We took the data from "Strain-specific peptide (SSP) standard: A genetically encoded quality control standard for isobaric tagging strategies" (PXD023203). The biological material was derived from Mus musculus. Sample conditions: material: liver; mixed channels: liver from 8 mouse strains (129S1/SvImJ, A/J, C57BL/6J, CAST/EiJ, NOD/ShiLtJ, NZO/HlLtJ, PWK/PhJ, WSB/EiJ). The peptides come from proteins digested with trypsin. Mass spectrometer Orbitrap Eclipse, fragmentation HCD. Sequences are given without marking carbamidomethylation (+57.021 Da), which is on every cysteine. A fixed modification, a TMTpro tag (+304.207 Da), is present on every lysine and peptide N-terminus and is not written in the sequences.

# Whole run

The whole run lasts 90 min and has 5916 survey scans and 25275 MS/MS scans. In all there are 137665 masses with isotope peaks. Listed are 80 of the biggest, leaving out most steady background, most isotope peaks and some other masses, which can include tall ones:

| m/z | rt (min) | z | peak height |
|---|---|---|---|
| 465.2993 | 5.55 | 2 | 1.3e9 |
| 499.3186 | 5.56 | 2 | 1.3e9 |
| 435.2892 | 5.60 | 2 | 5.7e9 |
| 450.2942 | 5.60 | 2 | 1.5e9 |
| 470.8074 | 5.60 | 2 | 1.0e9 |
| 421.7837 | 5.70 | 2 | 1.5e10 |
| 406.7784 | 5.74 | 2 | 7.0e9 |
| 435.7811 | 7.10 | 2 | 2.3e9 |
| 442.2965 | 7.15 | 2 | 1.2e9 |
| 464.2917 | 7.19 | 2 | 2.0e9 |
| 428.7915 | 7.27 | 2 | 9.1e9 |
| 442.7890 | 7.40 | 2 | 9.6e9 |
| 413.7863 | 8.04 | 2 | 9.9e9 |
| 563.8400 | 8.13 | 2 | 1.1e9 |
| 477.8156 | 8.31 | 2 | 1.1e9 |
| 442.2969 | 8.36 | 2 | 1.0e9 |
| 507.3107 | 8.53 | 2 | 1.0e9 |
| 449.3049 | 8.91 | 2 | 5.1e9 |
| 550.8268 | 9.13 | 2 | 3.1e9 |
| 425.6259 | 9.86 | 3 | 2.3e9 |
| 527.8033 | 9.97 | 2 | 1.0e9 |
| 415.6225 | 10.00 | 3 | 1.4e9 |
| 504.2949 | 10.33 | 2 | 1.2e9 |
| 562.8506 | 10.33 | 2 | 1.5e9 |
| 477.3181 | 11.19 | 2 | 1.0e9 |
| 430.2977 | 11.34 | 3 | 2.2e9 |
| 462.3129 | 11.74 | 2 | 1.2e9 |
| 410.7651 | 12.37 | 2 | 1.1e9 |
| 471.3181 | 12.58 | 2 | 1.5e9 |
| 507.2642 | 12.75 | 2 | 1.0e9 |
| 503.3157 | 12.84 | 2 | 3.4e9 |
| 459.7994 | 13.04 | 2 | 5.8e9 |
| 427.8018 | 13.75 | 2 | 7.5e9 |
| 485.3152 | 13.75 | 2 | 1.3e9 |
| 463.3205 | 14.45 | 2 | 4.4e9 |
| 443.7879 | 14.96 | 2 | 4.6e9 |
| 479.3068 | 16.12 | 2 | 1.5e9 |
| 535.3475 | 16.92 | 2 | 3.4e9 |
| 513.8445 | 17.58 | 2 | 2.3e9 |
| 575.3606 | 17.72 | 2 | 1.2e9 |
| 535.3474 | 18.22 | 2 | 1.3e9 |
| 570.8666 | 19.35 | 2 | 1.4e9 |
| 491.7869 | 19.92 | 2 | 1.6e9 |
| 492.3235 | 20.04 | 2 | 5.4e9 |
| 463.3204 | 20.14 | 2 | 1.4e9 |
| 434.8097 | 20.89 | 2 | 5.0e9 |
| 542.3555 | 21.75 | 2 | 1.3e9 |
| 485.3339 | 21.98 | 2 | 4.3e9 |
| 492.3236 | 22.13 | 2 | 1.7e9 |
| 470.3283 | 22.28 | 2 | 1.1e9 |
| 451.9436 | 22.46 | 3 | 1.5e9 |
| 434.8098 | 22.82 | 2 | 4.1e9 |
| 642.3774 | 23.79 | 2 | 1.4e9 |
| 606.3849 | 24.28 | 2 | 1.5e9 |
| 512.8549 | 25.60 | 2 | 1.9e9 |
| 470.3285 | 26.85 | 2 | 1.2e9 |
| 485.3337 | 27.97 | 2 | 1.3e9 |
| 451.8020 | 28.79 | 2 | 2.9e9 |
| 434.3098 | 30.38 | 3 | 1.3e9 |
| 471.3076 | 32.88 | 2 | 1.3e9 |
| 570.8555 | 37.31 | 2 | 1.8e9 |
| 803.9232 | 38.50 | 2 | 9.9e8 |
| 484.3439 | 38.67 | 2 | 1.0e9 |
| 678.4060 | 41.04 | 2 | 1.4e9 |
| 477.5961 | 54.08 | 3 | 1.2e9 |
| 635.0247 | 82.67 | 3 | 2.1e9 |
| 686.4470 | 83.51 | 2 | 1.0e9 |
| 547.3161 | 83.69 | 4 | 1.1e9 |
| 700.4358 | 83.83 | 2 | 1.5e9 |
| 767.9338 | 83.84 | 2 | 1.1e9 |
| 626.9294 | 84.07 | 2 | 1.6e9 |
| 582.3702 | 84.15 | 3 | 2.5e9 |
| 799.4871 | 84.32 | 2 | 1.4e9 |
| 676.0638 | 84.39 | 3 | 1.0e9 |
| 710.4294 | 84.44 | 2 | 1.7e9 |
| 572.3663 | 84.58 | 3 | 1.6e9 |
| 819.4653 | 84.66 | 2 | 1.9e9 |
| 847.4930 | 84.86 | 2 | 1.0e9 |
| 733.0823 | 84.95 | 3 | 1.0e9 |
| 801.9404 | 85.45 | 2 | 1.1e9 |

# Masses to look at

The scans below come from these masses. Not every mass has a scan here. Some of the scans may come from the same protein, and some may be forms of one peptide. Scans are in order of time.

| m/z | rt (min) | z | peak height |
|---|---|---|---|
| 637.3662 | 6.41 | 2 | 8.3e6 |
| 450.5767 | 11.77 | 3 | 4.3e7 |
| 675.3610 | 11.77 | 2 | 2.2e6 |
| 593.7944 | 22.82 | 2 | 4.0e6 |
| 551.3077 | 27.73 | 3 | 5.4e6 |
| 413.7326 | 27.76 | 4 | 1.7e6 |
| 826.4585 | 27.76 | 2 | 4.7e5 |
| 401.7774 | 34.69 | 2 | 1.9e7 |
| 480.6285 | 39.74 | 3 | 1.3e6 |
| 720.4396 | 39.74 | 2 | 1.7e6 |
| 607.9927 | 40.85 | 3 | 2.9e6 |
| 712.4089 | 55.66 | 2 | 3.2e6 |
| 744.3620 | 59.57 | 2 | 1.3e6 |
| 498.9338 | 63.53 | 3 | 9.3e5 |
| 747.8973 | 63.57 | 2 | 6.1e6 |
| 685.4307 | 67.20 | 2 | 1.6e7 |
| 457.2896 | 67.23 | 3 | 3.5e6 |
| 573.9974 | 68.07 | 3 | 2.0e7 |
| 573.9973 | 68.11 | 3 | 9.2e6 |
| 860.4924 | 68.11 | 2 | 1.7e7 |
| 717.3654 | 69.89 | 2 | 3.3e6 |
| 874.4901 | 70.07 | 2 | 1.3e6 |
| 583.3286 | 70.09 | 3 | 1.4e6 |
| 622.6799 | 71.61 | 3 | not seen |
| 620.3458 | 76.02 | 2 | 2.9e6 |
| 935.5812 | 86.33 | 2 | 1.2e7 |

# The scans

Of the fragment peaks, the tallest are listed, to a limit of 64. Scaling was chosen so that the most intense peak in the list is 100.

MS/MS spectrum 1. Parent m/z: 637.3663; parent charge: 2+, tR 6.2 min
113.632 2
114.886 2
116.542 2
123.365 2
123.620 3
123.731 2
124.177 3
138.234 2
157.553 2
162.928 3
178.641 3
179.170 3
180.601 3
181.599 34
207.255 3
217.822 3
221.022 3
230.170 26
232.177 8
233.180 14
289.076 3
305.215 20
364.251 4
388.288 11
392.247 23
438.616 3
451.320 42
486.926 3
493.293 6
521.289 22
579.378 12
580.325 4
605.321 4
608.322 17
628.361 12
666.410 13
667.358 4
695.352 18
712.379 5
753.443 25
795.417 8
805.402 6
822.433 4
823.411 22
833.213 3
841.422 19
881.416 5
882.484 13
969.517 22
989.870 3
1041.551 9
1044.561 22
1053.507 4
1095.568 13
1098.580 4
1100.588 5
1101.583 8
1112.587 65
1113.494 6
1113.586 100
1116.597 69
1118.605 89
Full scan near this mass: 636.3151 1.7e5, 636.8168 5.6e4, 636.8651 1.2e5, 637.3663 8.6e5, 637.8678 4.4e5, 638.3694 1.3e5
Suggested sequence: SDTSAGK
Probability correct: 55%
Not ruled out: SS[Formyl]TSAGK [5%]; SST[Formyl]SAGK [5%]
Fragment annotation, assuming the first: 451.320 = y1; 392.247 = b1; 823.411 = b6; 305.215 = tag ion; 695.352 = b4; 608.322 = b3; 666.410 = y4; 882.484 = y6; 579.378 = y3; 628.361 = prec-18^2+; 795.417 = a6; 805.402 = b6-18; 667.358 = a4; 364.251 = a1; 580.325 = a3

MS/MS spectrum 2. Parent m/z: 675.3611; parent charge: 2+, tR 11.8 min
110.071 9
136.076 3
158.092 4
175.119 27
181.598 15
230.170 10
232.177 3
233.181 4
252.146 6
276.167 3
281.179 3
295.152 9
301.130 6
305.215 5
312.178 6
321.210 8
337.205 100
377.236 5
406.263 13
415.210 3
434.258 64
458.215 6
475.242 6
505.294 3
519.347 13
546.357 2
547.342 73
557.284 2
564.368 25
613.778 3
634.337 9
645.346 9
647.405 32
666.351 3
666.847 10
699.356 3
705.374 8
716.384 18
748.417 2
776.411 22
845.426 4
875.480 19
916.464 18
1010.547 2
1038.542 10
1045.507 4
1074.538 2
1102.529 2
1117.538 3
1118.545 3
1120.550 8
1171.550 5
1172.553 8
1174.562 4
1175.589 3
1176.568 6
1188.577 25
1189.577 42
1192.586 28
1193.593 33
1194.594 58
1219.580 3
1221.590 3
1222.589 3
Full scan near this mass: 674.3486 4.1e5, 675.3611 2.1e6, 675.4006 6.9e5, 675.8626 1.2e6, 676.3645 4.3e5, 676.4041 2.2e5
Suggested sequence: EAEAAVYHR
Probability correct: 99%
Not ruled out: none
Protein: Pyruvate kinase PKLR (Pklr, P53657)
Fragment annotation: 434.258 = b1; 175.119 = y1; 776.411 = b5; 875.480 = b6; 916.464 = y8; 716.384 = y6; 406.263 = a1; 666.847 = prec-17^2+; 1038.542 = b7; 110.071 = imm(H); 645.346 = y5; 634.337 = b3; 295.152 = y2-17; 705.374 = b4; 458.215 = y3-17; 312.178 = y2; 475.242 = y3; 305.215 = tag ion; 845.426 = y7; 158.092 = y1-17; 136.076 = imm(Y); 666.351 = prec-18^2+; 505.294 = b2; 699.356 = y6-17; 557.284 = y4-17; 748.417 = a5; 1010.547 = a7

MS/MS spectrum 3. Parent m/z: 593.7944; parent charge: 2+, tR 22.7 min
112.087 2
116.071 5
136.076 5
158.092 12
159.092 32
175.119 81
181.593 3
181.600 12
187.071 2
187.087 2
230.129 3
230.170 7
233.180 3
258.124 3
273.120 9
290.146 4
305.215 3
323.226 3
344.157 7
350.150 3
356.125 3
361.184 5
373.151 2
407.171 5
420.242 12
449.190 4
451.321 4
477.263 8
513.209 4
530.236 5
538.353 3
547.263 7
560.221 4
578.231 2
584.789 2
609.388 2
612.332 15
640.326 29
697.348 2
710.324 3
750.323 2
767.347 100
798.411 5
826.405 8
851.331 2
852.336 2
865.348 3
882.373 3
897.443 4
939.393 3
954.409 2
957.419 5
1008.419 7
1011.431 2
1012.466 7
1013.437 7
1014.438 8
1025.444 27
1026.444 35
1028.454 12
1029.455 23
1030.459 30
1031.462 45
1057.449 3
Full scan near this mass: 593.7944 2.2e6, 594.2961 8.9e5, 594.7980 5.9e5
Suggested sequence: DGYWADR
Probability correct: 99%
Not ruled out: none
Protein: Macrophage mannose receptor 1 (Mrc1, Q61830)
Fragment annotation: 767.347 = y6; 175.119 = y1; 159.092 = imm(W); 640.326 = b3; 612.332 = a3; 420.242 = b1; 158.092 = y1-17; 273.120 = y2-17; 477.263 = b2; 826.405 = b4; 547.263 = y4; 344.157 = y3-17; 1012.466 = b6; 361.184 = y3; 136.076 = imm(Y); 530.236 = y4-17; 407.171 = GYW internal; 798.411 = a4; 290.146 = y2; 897.443 = b5; 350.150 = YW internal; 710.324 = y5; 230.129 = WA-28 internal; 305.215 = tag ion; 258.124 = WA internal; 584.789 = prec-18^2+; 112.087 = imm(R-17); 187.071 = AD internal; 750.323 = y6-17; 373.151 = WAD internal

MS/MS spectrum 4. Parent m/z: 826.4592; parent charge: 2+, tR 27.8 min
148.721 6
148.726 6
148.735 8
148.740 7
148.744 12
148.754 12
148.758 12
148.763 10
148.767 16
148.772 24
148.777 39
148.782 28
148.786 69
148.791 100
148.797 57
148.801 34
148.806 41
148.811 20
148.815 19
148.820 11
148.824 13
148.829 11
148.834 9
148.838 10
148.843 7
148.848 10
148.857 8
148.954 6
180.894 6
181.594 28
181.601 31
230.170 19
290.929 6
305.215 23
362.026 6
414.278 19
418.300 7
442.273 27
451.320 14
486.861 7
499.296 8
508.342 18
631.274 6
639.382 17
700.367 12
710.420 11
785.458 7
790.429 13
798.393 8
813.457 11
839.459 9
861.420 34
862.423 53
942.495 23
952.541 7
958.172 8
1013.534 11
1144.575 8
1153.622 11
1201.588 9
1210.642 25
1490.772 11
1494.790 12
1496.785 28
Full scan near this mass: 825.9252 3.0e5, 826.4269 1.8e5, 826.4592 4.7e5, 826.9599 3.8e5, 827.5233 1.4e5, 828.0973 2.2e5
Suggested sequence: HGSNLEAMGK
Probability correct: 99%
Not ruled out: none
Protein: Acetyl-CoA acetyltransferase, cytosolic (Acat2, Q8CAY6)
Fragment annotation: 442.273 = b1; 1210.642 = y9; 305.215 = tag ion; 942.495 = b6; 414.278 = a1; 508.342 = y2; 639.382 = y3; 451.320 = y1; 700.367 = b4; 710.420 = y4; 813.457 = b5; 1013.534 = b7; 1153.622 = y8; 1201.588 = b9; 839.459 = y5; 1144.575 = b8; 499.296 = b2; 785.458 = a5; 952.541 = y6

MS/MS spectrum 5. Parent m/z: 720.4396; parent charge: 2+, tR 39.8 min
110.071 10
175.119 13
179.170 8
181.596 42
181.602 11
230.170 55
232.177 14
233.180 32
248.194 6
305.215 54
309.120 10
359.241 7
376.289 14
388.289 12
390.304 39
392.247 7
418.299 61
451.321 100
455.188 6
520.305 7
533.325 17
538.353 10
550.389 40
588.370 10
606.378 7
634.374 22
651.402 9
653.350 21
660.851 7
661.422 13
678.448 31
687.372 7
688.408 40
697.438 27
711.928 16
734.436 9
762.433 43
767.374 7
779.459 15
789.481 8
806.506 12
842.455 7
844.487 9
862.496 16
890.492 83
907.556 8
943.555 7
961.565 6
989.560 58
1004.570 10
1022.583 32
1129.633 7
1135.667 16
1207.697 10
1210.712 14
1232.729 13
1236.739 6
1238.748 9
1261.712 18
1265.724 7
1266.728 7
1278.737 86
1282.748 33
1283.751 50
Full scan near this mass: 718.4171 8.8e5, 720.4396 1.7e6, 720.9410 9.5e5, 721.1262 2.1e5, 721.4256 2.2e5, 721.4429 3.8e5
Suggested sequence: IS[Formyl]TQQVK
Probability correct: 90%
Not ruled out: none
Protein: Glutathione S-transferase kappa 1 (Gstk1, Q9DCM2)
Fragment annotation: 451.321 = y1; 890.492 = b5; 418.299 = b1; 989.560 = b6; 305.215 = tag ion; 762.433 = b4; 550.389 = y2; 390.304 = a1; 1022.583 = y6; 678.448 = y3; 634.374 = b3; 533.325 = b2; 711.928 = prec-17^2+; 862.496 = a5; 661.422 = y3-17; 806.506 = y4; 1004.570 = y6-18; 734.436 = a4; 789.481 = y4-17; 907.556 = y5; 606.378 = a3; 961.565 = a6

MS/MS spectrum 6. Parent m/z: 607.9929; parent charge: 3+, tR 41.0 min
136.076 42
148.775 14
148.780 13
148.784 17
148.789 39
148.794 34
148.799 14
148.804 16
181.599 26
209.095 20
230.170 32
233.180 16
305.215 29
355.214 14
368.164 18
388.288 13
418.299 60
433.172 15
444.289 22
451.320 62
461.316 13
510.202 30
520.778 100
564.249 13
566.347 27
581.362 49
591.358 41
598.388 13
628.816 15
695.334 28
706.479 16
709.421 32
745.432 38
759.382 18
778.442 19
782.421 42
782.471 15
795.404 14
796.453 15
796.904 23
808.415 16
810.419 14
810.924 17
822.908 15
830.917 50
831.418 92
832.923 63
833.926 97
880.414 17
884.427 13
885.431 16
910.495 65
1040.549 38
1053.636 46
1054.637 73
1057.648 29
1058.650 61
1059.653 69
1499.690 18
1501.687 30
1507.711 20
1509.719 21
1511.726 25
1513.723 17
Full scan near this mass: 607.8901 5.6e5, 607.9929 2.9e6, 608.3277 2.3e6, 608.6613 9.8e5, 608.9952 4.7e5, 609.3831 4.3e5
Suggested sequence: RFPGYDSES[Formyl]K
Probability correct: 40%
Not ruled out: none
Protein: Large ribosomal subunit protein uL18 (Rpl5, P47962), if the peptide is right
Fragment annotation: 520.778 = b6^2+; 451.320 = y1; 782.421 = y4; 136.076 = imm(Y); 591.358 = b2-17; 1040.549 = b6; 745.432 = b4-17; 305.215 = tag ion; 566.347 = y2; 433.172 = PGYD internal; 628.816 = b8^2+; 461.316 = b1

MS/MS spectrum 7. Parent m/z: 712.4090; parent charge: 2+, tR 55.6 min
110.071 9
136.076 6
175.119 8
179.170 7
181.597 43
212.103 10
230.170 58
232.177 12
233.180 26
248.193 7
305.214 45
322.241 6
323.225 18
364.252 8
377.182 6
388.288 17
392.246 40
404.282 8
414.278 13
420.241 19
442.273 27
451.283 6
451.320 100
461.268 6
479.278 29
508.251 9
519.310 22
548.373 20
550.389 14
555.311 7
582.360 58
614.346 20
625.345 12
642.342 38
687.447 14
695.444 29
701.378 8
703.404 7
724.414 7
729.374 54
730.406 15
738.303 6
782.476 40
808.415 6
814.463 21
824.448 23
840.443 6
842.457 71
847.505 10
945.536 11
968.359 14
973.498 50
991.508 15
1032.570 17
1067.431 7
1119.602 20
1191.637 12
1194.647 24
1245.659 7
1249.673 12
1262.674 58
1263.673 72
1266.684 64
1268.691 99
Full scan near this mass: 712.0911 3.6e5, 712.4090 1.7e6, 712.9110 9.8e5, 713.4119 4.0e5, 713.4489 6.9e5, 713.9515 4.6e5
Suggested sequence: SSYSLMK
Probability correct: 99%
Not ruled out: none
Protein: Macrophage mannose receptor 1 (Mrc1, Q61830)
Fragment annotation: 451.320 = y1; 842.457 = b5; 582.360 = y2; 729.374 = b4; 973.498 = b6; 305.214 = tag ion; 782.476 = y4; 392.246 = b1; 642.342 = b3; 479.278 = b2; 695.444 = y3; 824.448 = b5-18; 814.463 = a5; 614.346 = a3; 1032.570 = y6; 945.536 = y5; 364.252 = a1; 701.378 = a4; 703.404 = prec-18^2+; 451.283 = a2; 461.268 = b2-18; 136.076 = imm(Y)

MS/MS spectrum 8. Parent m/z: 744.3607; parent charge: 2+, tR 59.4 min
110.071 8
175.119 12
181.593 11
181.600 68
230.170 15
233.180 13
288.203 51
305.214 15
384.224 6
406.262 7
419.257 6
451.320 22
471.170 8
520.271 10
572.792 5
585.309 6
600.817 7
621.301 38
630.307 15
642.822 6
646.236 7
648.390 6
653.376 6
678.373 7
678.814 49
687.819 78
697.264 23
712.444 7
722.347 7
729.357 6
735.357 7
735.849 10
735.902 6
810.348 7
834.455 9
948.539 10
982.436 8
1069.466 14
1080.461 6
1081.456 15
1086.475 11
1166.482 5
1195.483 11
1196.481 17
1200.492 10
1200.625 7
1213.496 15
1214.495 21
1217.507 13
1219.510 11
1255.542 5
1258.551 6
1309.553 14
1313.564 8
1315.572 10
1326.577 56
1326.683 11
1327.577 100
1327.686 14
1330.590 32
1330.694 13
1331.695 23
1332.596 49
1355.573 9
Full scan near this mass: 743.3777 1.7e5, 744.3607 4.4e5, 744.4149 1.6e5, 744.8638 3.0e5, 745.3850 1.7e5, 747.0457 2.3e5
Suggested sequence: NSATIPESDDL + a sodium ion in place of a proton (+21.982 Da) (site open)
Probability correct: 40%
Not ruled out: none
Protein: Histidine ammonia-lyase (Hal, P35492), if the peptide is right
Fragment annotation: 697.264 = y6; 305.214 = tag ion; 1069.466 = y10; 735.849 = prec-17^2+; 471.170 = y4; 982.436 = y9; 678.373 = b4; 810.348 = y7; 735.357 = prec-18^2+; 419.257 = b1

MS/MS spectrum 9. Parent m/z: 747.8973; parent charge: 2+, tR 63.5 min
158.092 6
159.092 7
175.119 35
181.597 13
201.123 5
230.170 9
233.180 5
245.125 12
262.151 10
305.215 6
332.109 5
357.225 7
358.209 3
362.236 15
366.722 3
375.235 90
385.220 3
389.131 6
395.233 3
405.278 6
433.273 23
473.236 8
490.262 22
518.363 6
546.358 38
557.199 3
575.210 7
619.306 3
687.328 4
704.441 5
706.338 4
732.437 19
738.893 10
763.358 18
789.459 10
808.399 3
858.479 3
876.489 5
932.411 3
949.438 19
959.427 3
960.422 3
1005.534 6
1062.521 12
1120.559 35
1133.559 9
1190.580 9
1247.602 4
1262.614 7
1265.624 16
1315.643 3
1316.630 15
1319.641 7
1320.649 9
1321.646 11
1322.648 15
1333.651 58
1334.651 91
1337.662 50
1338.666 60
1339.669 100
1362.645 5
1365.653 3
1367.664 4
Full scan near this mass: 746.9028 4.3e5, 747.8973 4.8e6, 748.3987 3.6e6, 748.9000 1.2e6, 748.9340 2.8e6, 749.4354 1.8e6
Suggested sequence: GALWGSEDISR
Probability correct: 99%
Not ruled out: none
Protein: Aspartate dehydrogenase domain-containing protein (Aspdh, Q9DCQ2)
Fragment annotation: 375.235 = y3; 546.358 = b3; 1120.559 = b8; 175.119 = y1; 433.273 = b2; 490.262 = y4; 949.438 = y8; 732.437 = b4; 763.358 = y7; 362.236 = b1; 1062.521 = y9; 245.125 = y2-17; 789.459 = b5; 262.151 = y2; 738.893 = prec-18^2+; 1133.559 = y10; 473.236 = y4-17; 159.092 = imm(W); 357.225 = y3-18; 305.215 = tag ion; 389.131 = GSED internal; 158.092 = y1-17; 405.278 = a2; 1005.534 = b7; 518.363 = a3; 332.109 = SED internal; 704.441 = a4; 201.123 = IS internal; 876.489 = b6; 706.338 = y6; 858.479 = b6-18; 619.306 = y5; 932.411 = y8-17; 358.209 = y3-17

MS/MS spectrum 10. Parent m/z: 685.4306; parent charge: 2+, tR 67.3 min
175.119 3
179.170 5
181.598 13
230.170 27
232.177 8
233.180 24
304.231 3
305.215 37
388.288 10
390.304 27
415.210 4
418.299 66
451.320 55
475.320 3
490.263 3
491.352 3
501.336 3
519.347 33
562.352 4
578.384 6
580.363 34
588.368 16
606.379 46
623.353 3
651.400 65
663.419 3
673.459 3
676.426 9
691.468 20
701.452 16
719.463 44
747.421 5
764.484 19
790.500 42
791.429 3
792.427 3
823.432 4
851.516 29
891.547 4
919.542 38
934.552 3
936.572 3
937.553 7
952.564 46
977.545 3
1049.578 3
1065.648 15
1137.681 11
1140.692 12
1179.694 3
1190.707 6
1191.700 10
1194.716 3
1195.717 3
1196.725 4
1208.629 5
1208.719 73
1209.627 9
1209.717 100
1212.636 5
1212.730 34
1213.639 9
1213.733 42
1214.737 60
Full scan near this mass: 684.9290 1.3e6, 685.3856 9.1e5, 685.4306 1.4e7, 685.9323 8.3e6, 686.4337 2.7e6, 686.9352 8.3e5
Suggested sequence: LTSIAEK
Probability correct: 98%
Not ruled out: none
Protein: Histidine ammonia-lyase (Hal, P35492) (or a close relative)
Fragment annotation: 418.299 = b1; 651.400 = y3; 451.320 = y1; 606.379 = b3; 952.564 = y6; 719.463 = b4; 790.500 = b5; 919.542 = b6; 305.215 = tag ion; 580.363 = y2; 519.347 = b2; 851.516 = y5; 390.304 = a1; 691.468 = a4; 764.484 = y4; 588.368 = b3-18; 701.452 = b4-18; 676.426 = prec-18^2+; 578.384 = a3; 562.352 = y2-18; 891.547 = a6; 501.336 = b2-18; 491.352 = a2; 934.552 = y6-18

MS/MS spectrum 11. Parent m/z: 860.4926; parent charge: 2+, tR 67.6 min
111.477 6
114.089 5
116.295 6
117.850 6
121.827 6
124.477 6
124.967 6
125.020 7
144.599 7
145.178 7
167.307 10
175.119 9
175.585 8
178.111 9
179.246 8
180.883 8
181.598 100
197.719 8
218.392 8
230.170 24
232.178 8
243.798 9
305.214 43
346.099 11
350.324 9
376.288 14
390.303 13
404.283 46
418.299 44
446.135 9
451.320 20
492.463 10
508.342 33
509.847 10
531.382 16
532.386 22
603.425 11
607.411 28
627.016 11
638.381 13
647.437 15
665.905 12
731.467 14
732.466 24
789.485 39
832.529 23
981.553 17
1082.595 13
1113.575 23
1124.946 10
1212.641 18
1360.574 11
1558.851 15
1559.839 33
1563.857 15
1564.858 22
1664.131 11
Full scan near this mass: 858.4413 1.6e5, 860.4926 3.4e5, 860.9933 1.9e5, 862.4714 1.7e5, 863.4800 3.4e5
Suggested sequence: VSFTGSTEVGK
Probability correct: 99%
Not ruled out: none
Protein: Aldehyde dehydrogenase, cytosolic 1 (Aldh1a7, O35945)
Fragment annotation: 404.283 = b1; 305.214 = tag ion; 508.342 = y2; 607.411 = y3; 1113.575 = b8; 451.320 = y1; 1212.641 = b9; 981.553 = y7; 376.288 = a1; 638.381 = b3; 1082.595 = y8

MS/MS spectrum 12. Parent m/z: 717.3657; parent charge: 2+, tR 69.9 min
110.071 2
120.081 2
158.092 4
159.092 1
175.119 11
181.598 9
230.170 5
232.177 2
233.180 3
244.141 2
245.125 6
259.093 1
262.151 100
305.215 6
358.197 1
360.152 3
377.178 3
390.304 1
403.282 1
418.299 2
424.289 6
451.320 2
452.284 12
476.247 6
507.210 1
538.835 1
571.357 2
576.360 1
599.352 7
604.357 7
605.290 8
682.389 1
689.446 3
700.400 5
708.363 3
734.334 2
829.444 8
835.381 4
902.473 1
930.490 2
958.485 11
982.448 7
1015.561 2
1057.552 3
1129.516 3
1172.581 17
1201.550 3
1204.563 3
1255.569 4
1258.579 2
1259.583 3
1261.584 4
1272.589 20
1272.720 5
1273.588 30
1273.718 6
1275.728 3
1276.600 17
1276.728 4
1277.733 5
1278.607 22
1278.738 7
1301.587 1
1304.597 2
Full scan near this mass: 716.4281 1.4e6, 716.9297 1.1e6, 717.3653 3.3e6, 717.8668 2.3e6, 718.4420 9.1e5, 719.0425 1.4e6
Suggested sequence: FFTEEVDSR
Probability correct: 99%
Not ruled out: none
Protein: Complex I assembly factor ACAD9, mitochondrial (Acad9, Q8JZN5)
Fragment annotation: 262.151 = y2; 1172.581 = b7; 452.284 = b1; 958.485 = b5; 175.119 = y1; 829.444 = b4; 605.290 = y5; 982.448 = y8; 599.352 = b2; 305.215 = tag ion; 245.125 = y2-17; 424.289 = a1; 476.247 = y4; 700.400 = b3; 158.092 = y1-17; 835.381 = y7; 360.152 = y3-17; 1057.552 = b6; 377.178 = y3; 708.363 = prec-18^2+; 930.490 = a5; 120.081 = imm(F); 244.141 = y2-18; 734.334 = y6; 571.357 = a2; 259.093 = EE internal; 682.389 = b3-18; 507.210 = FTEE internal

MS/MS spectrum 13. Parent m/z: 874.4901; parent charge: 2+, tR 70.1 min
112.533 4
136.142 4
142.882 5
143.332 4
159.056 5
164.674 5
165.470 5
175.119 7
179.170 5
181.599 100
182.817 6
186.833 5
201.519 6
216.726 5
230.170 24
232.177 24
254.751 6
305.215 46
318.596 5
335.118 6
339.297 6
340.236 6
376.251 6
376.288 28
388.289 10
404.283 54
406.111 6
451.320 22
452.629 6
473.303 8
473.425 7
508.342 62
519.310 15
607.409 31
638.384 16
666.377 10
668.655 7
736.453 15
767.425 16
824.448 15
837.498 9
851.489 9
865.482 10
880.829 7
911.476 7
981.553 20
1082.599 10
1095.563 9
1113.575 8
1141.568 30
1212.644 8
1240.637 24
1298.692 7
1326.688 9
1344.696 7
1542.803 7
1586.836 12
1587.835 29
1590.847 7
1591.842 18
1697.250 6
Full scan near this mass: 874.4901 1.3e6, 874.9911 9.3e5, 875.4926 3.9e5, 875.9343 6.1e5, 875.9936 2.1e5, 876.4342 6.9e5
Relative to scan 11, this peptide measures about 27.99 Da heavier. The peaks in common include that scan's b1, y1, y2, y3, y7 and y8. Shifted by that mass: that scan's b3 to 666.377, b8 to 1141.568, b9 to 1240.637.
Suggested sequence: VS[Formyl]FTGSTEVGK
Probability correct: 85%
Not ruled out: none
Protein: Aldehyde dehydrogenase, cytosolic 1 (Aldh1a7, O35945)
Fragment annotation: 508.342 = y2; 404.283 = b1; 305.215 = tag ion; 607.409 = y3; 1141.568 = b8; 376.288 = a1; 1240.637 = b9; 451.320 = y1; 981.553 = y7; 767.425 = b4; 638.384 = a3; 519.310 = b2; 736.453 = y4; 824.448 = b5; 666.377 = b3; 1082.599 = y8; 865.482 = prec-18^2+; 837.498 = y5; 1326.688 = y10-18; 1113.575 = a8; 1212.644 = y9-17; 911.476 = b6; 1344.696 = y10

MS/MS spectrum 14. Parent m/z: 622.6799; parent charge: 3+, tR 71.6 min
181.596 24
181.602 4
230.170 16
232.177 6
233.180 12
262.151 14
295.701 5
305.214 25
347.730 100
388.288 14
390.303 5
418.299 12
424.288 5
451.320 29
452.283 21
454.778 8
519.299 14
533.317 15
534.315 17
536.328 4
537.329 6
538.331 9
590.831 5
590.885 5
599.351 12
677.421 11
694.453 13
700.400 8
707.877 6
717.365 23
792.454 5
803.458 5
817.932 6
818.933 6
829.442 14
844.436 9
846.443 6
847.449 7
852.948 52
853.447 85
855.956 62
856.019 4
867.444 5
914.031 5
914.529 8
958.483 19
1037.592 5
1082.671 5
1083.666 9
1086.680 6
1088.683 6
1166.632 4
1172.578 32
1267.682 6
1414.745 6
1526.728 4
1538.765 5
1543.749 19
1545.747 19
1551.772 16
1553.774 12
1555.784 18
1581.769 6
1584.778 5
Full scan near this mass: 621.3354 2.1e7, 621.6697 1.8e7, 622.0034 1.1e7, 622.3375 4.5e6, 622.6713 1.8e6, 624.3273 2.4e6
Compared with scan 12, this peptide measures about 432.30 Da heavier. Recurring here: scan 12's b1, b2, b3, b4, b5 and b7. Shifted by that mass: that scan's y2 to 694.453 (y3 here), y5 to 1037.592 (y6 here), y6 to 1166.632 (y7 here), y7 to 1267.682 (y8 here), y8 to 1414.745 (y9 here).
Suggested sequence: FFTEEVDSRK
Probability correct: 99%
Not ruled out: none
Protein: Complex I assembly factor ACAD9, mitochondrial (Acad9, Q8JZN5)
Fragment annotation: 347.730 = y3^2+; 1172.578 = b7; 451.320 = y1; 305.214 = tag ion; 452.283 = b1; 958.483 = b5; 829.442 = b4; 519.299 = y6^2+; 694.453 = y3; 599.351 = b2; 677.421 = y3-17; 454.778 = y5^2+; 700.400 = b3; 707.877 = y9^2+; 1414.745 = y9; 1267.682 = y8; 424.288 = a1; 295.701 = y2-17^2+; 1037.592 = y6; 792.454 = y4-17; 1166.632 = y7

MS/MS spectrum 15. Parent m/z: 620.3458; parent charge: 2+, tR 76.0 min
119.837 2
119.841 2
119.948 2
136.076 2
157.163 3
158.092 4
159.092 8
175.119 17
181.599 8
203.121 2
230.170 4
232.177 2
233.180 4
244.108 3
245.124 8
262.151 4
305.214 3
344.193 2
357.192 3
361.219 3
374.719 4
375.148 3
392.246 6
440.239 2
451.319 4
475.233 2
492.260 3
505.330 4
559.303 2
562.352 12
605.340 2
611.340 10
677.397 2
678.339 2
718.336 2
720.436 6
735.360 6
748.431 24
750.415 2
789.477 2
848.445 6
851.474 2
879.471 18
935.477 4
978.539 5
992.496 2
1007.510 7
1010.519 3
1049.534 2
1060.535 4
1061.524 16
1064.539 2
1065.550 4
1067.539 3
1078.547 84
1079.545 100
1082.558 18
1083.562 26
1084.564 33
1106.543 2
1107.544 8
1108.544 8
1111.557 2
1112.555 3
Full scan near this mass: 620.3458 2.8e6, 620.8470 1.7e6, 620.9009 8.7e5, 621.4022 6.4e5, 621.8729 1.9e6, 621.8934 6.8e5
Suggested sequence: SLGWMVSR
Probability correct: 99%
Not ruled out: none
Protein: Galectin-3-binding protein (Lgals3bp, Q07797)
Fragment annotation: 748.431 = b4; 879.471 = b5; 175.119 = y1; 562.352 = b3; 611.340 = prec-18^2+; 245.124 = y2-17; 159.092 = imm(W); 392.246 = b1; 720.436 = a4; 735.360 = y6; 848.445 = y7; 978.539 = b6; 158.092 = y1-17; 262.151 = y2; 505.330 = b2; 305.214 = tag ion; 375.148 = GWM internal; 492.260 = y4; 361.219 = y3; 357.192 = LGW internal; 344.193 = y3-17; 678.339 = y5; 851.474 = a5; 718.336 = y6-17; 475.233 = y4-17

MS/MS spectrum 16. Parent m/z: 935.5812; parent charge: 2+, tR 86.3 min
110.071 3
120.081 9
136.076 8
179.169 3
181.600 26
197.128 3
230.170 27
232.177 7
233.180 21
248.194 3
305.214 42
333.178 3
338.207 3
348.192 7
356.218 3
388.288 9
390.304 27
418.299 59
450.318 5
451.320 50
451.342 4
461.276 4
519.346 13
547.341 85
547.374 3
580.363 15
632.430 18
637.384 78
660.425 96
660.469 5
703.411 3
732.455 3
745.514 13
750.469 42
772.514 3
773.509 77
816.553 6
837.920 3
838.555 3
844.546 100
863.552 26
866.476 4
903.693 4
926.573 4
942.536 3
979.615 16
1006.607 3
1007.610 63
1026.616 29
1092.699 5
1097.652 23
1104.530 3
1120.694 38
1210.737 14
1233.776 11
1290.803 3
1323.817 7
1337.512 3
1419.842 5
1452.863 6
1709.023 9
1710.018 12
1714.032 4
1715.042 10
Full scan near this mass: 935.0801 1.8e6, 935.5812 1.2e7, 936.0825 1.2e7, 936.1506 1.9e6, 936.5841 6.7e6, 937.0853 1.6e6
Suggested sequence: LELLAYLLGEK
Probability correct: 99%
Not ruled out: none
Protein: Glutathione S-transferase kappa 1 (Gstk1, Q9DCM2)
Fragment annotation: 844.546 = b5; 660.425 = b3; 547.341 = b2; 637.384 = y3; 773.509 = b4; 1007.610 = b6; 418.299 = b1; 451.320 = y1; 750.469 = y4; 305.214 = tag ion; 1120.694 = b7; 1026.616 = y6; 390.304 = a1; 863.552 = y5; 1097.652 = y7; 632.430 = a3; 979.615 = a6; 580.363 = y2; 1210.737 = y8; 745.514 = a4; 519.346 = a2; 1233.776 = b8; 136.076 = imm(Y); 348.192 = LAY internal; 1323.817 = y9; 816.553 = a5; 1452.863 = y10; 1092.699 = a7; 1419.842 = b10; 926.573 = prec-18^2+; 461.276 = LLAY internal; 356.218 = ELL internal; 338.207 = ELL-18 internal; 1290.803 = b9; 732.455 = y4-18

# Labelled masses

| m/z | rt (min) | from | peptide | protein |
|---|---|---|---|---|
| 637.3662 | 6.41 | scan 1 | SDTSAGK (uncertain) | - |
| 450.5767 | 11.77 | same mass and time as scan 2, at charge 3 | EAEAAVYHR | Pklr |
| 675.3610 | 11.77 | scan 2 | EAEAAVYHR | Pklr |
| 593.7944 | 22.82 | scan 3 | DGYWADR | Mrc1 |
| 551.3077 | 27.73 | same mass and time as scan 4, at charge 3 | HGSNLEAMGK | Acat2 |
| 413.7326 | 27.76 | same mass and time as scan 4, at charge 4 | HGSNLEAMGK | Acat2 |
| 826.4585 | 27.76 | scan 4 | HGSNLEAMGK | Acat2 |
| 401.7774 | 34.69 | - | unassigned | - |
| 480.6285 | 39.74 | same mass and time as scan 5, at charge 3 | IS[Formyl]TQQVK | Gstk1 |
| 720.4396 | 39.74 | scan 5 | IS[Formyl]TQQVK | Gstk1 |
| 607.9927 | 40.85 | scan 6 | RFPGYDSES[Formyl]K (only a guess) | Rpl5, if the peptide is right |
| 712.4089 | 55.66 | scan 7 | SSYSLMK | Mrc1 |
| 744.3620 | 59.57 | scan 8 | NSATIPESDDL and a sodium ion in place of a proton (+21.982 Da), position not fixed by the fragments (only a guess) | Hal, if the peptide is right |
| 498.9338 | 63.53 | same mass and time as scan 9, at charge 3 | GALWGSEDISR | Aspdh |
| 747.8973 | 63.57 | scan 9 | GALWGSEDISR | Aspdh |
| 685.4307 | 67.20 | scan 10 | LTSIAEK | Hal (or a close relative) |
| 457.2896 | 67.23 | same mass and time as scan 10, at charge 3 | LTSIAEK | Hal (or a close relative) |
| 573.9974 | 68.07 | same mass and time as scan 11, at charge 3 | VSFTGSTEVGK | Aldh1a7 |
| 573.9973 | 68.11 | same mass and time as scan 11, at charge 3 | VSFTGSTEVGK | Aldh1a7 |
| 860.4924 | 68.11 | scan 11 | VSFTGSTEVGK | Aldh1a7 |
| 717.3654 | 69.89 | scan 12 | FFTEEVDSR | Acad9 |
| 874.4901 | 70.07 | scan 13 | VS[Formyl]FTGSTEVGK | Aldh1a7 |
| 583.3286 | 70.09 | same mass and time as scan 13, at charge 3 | VS[Formyl]FTGSTEVGK | Aldh1a7 |
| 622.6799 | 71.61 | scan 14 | FFTEEVDSRK | Acad9 |
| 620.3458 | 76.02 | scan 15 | SLGWMVSR | Lgals3bp |
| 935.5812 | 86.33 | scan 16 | LELLAYLLGEK | Gstk1 |

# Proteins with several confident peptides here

- Scans 3 and 7: 2 peptides of Macrophage mannose receptor 1 (Mrc1, Q61830). These scans cover residues 470-476 and 1104-1110 of its 1456 residues.
- Scans 5 and 16: 2 peptides of Glutathione S-transferase kappa 1 (Gstk1, Q9DCM2). These scans cover residues 159-165 and 203-213 of its 226 residues.
- Scans 12 and 14: 2 peptides of Complex I assembly factor ACAD9, mitochondrial (Acad9, Q8JZN5). These scans cover residues 81-90 of its 625 residues.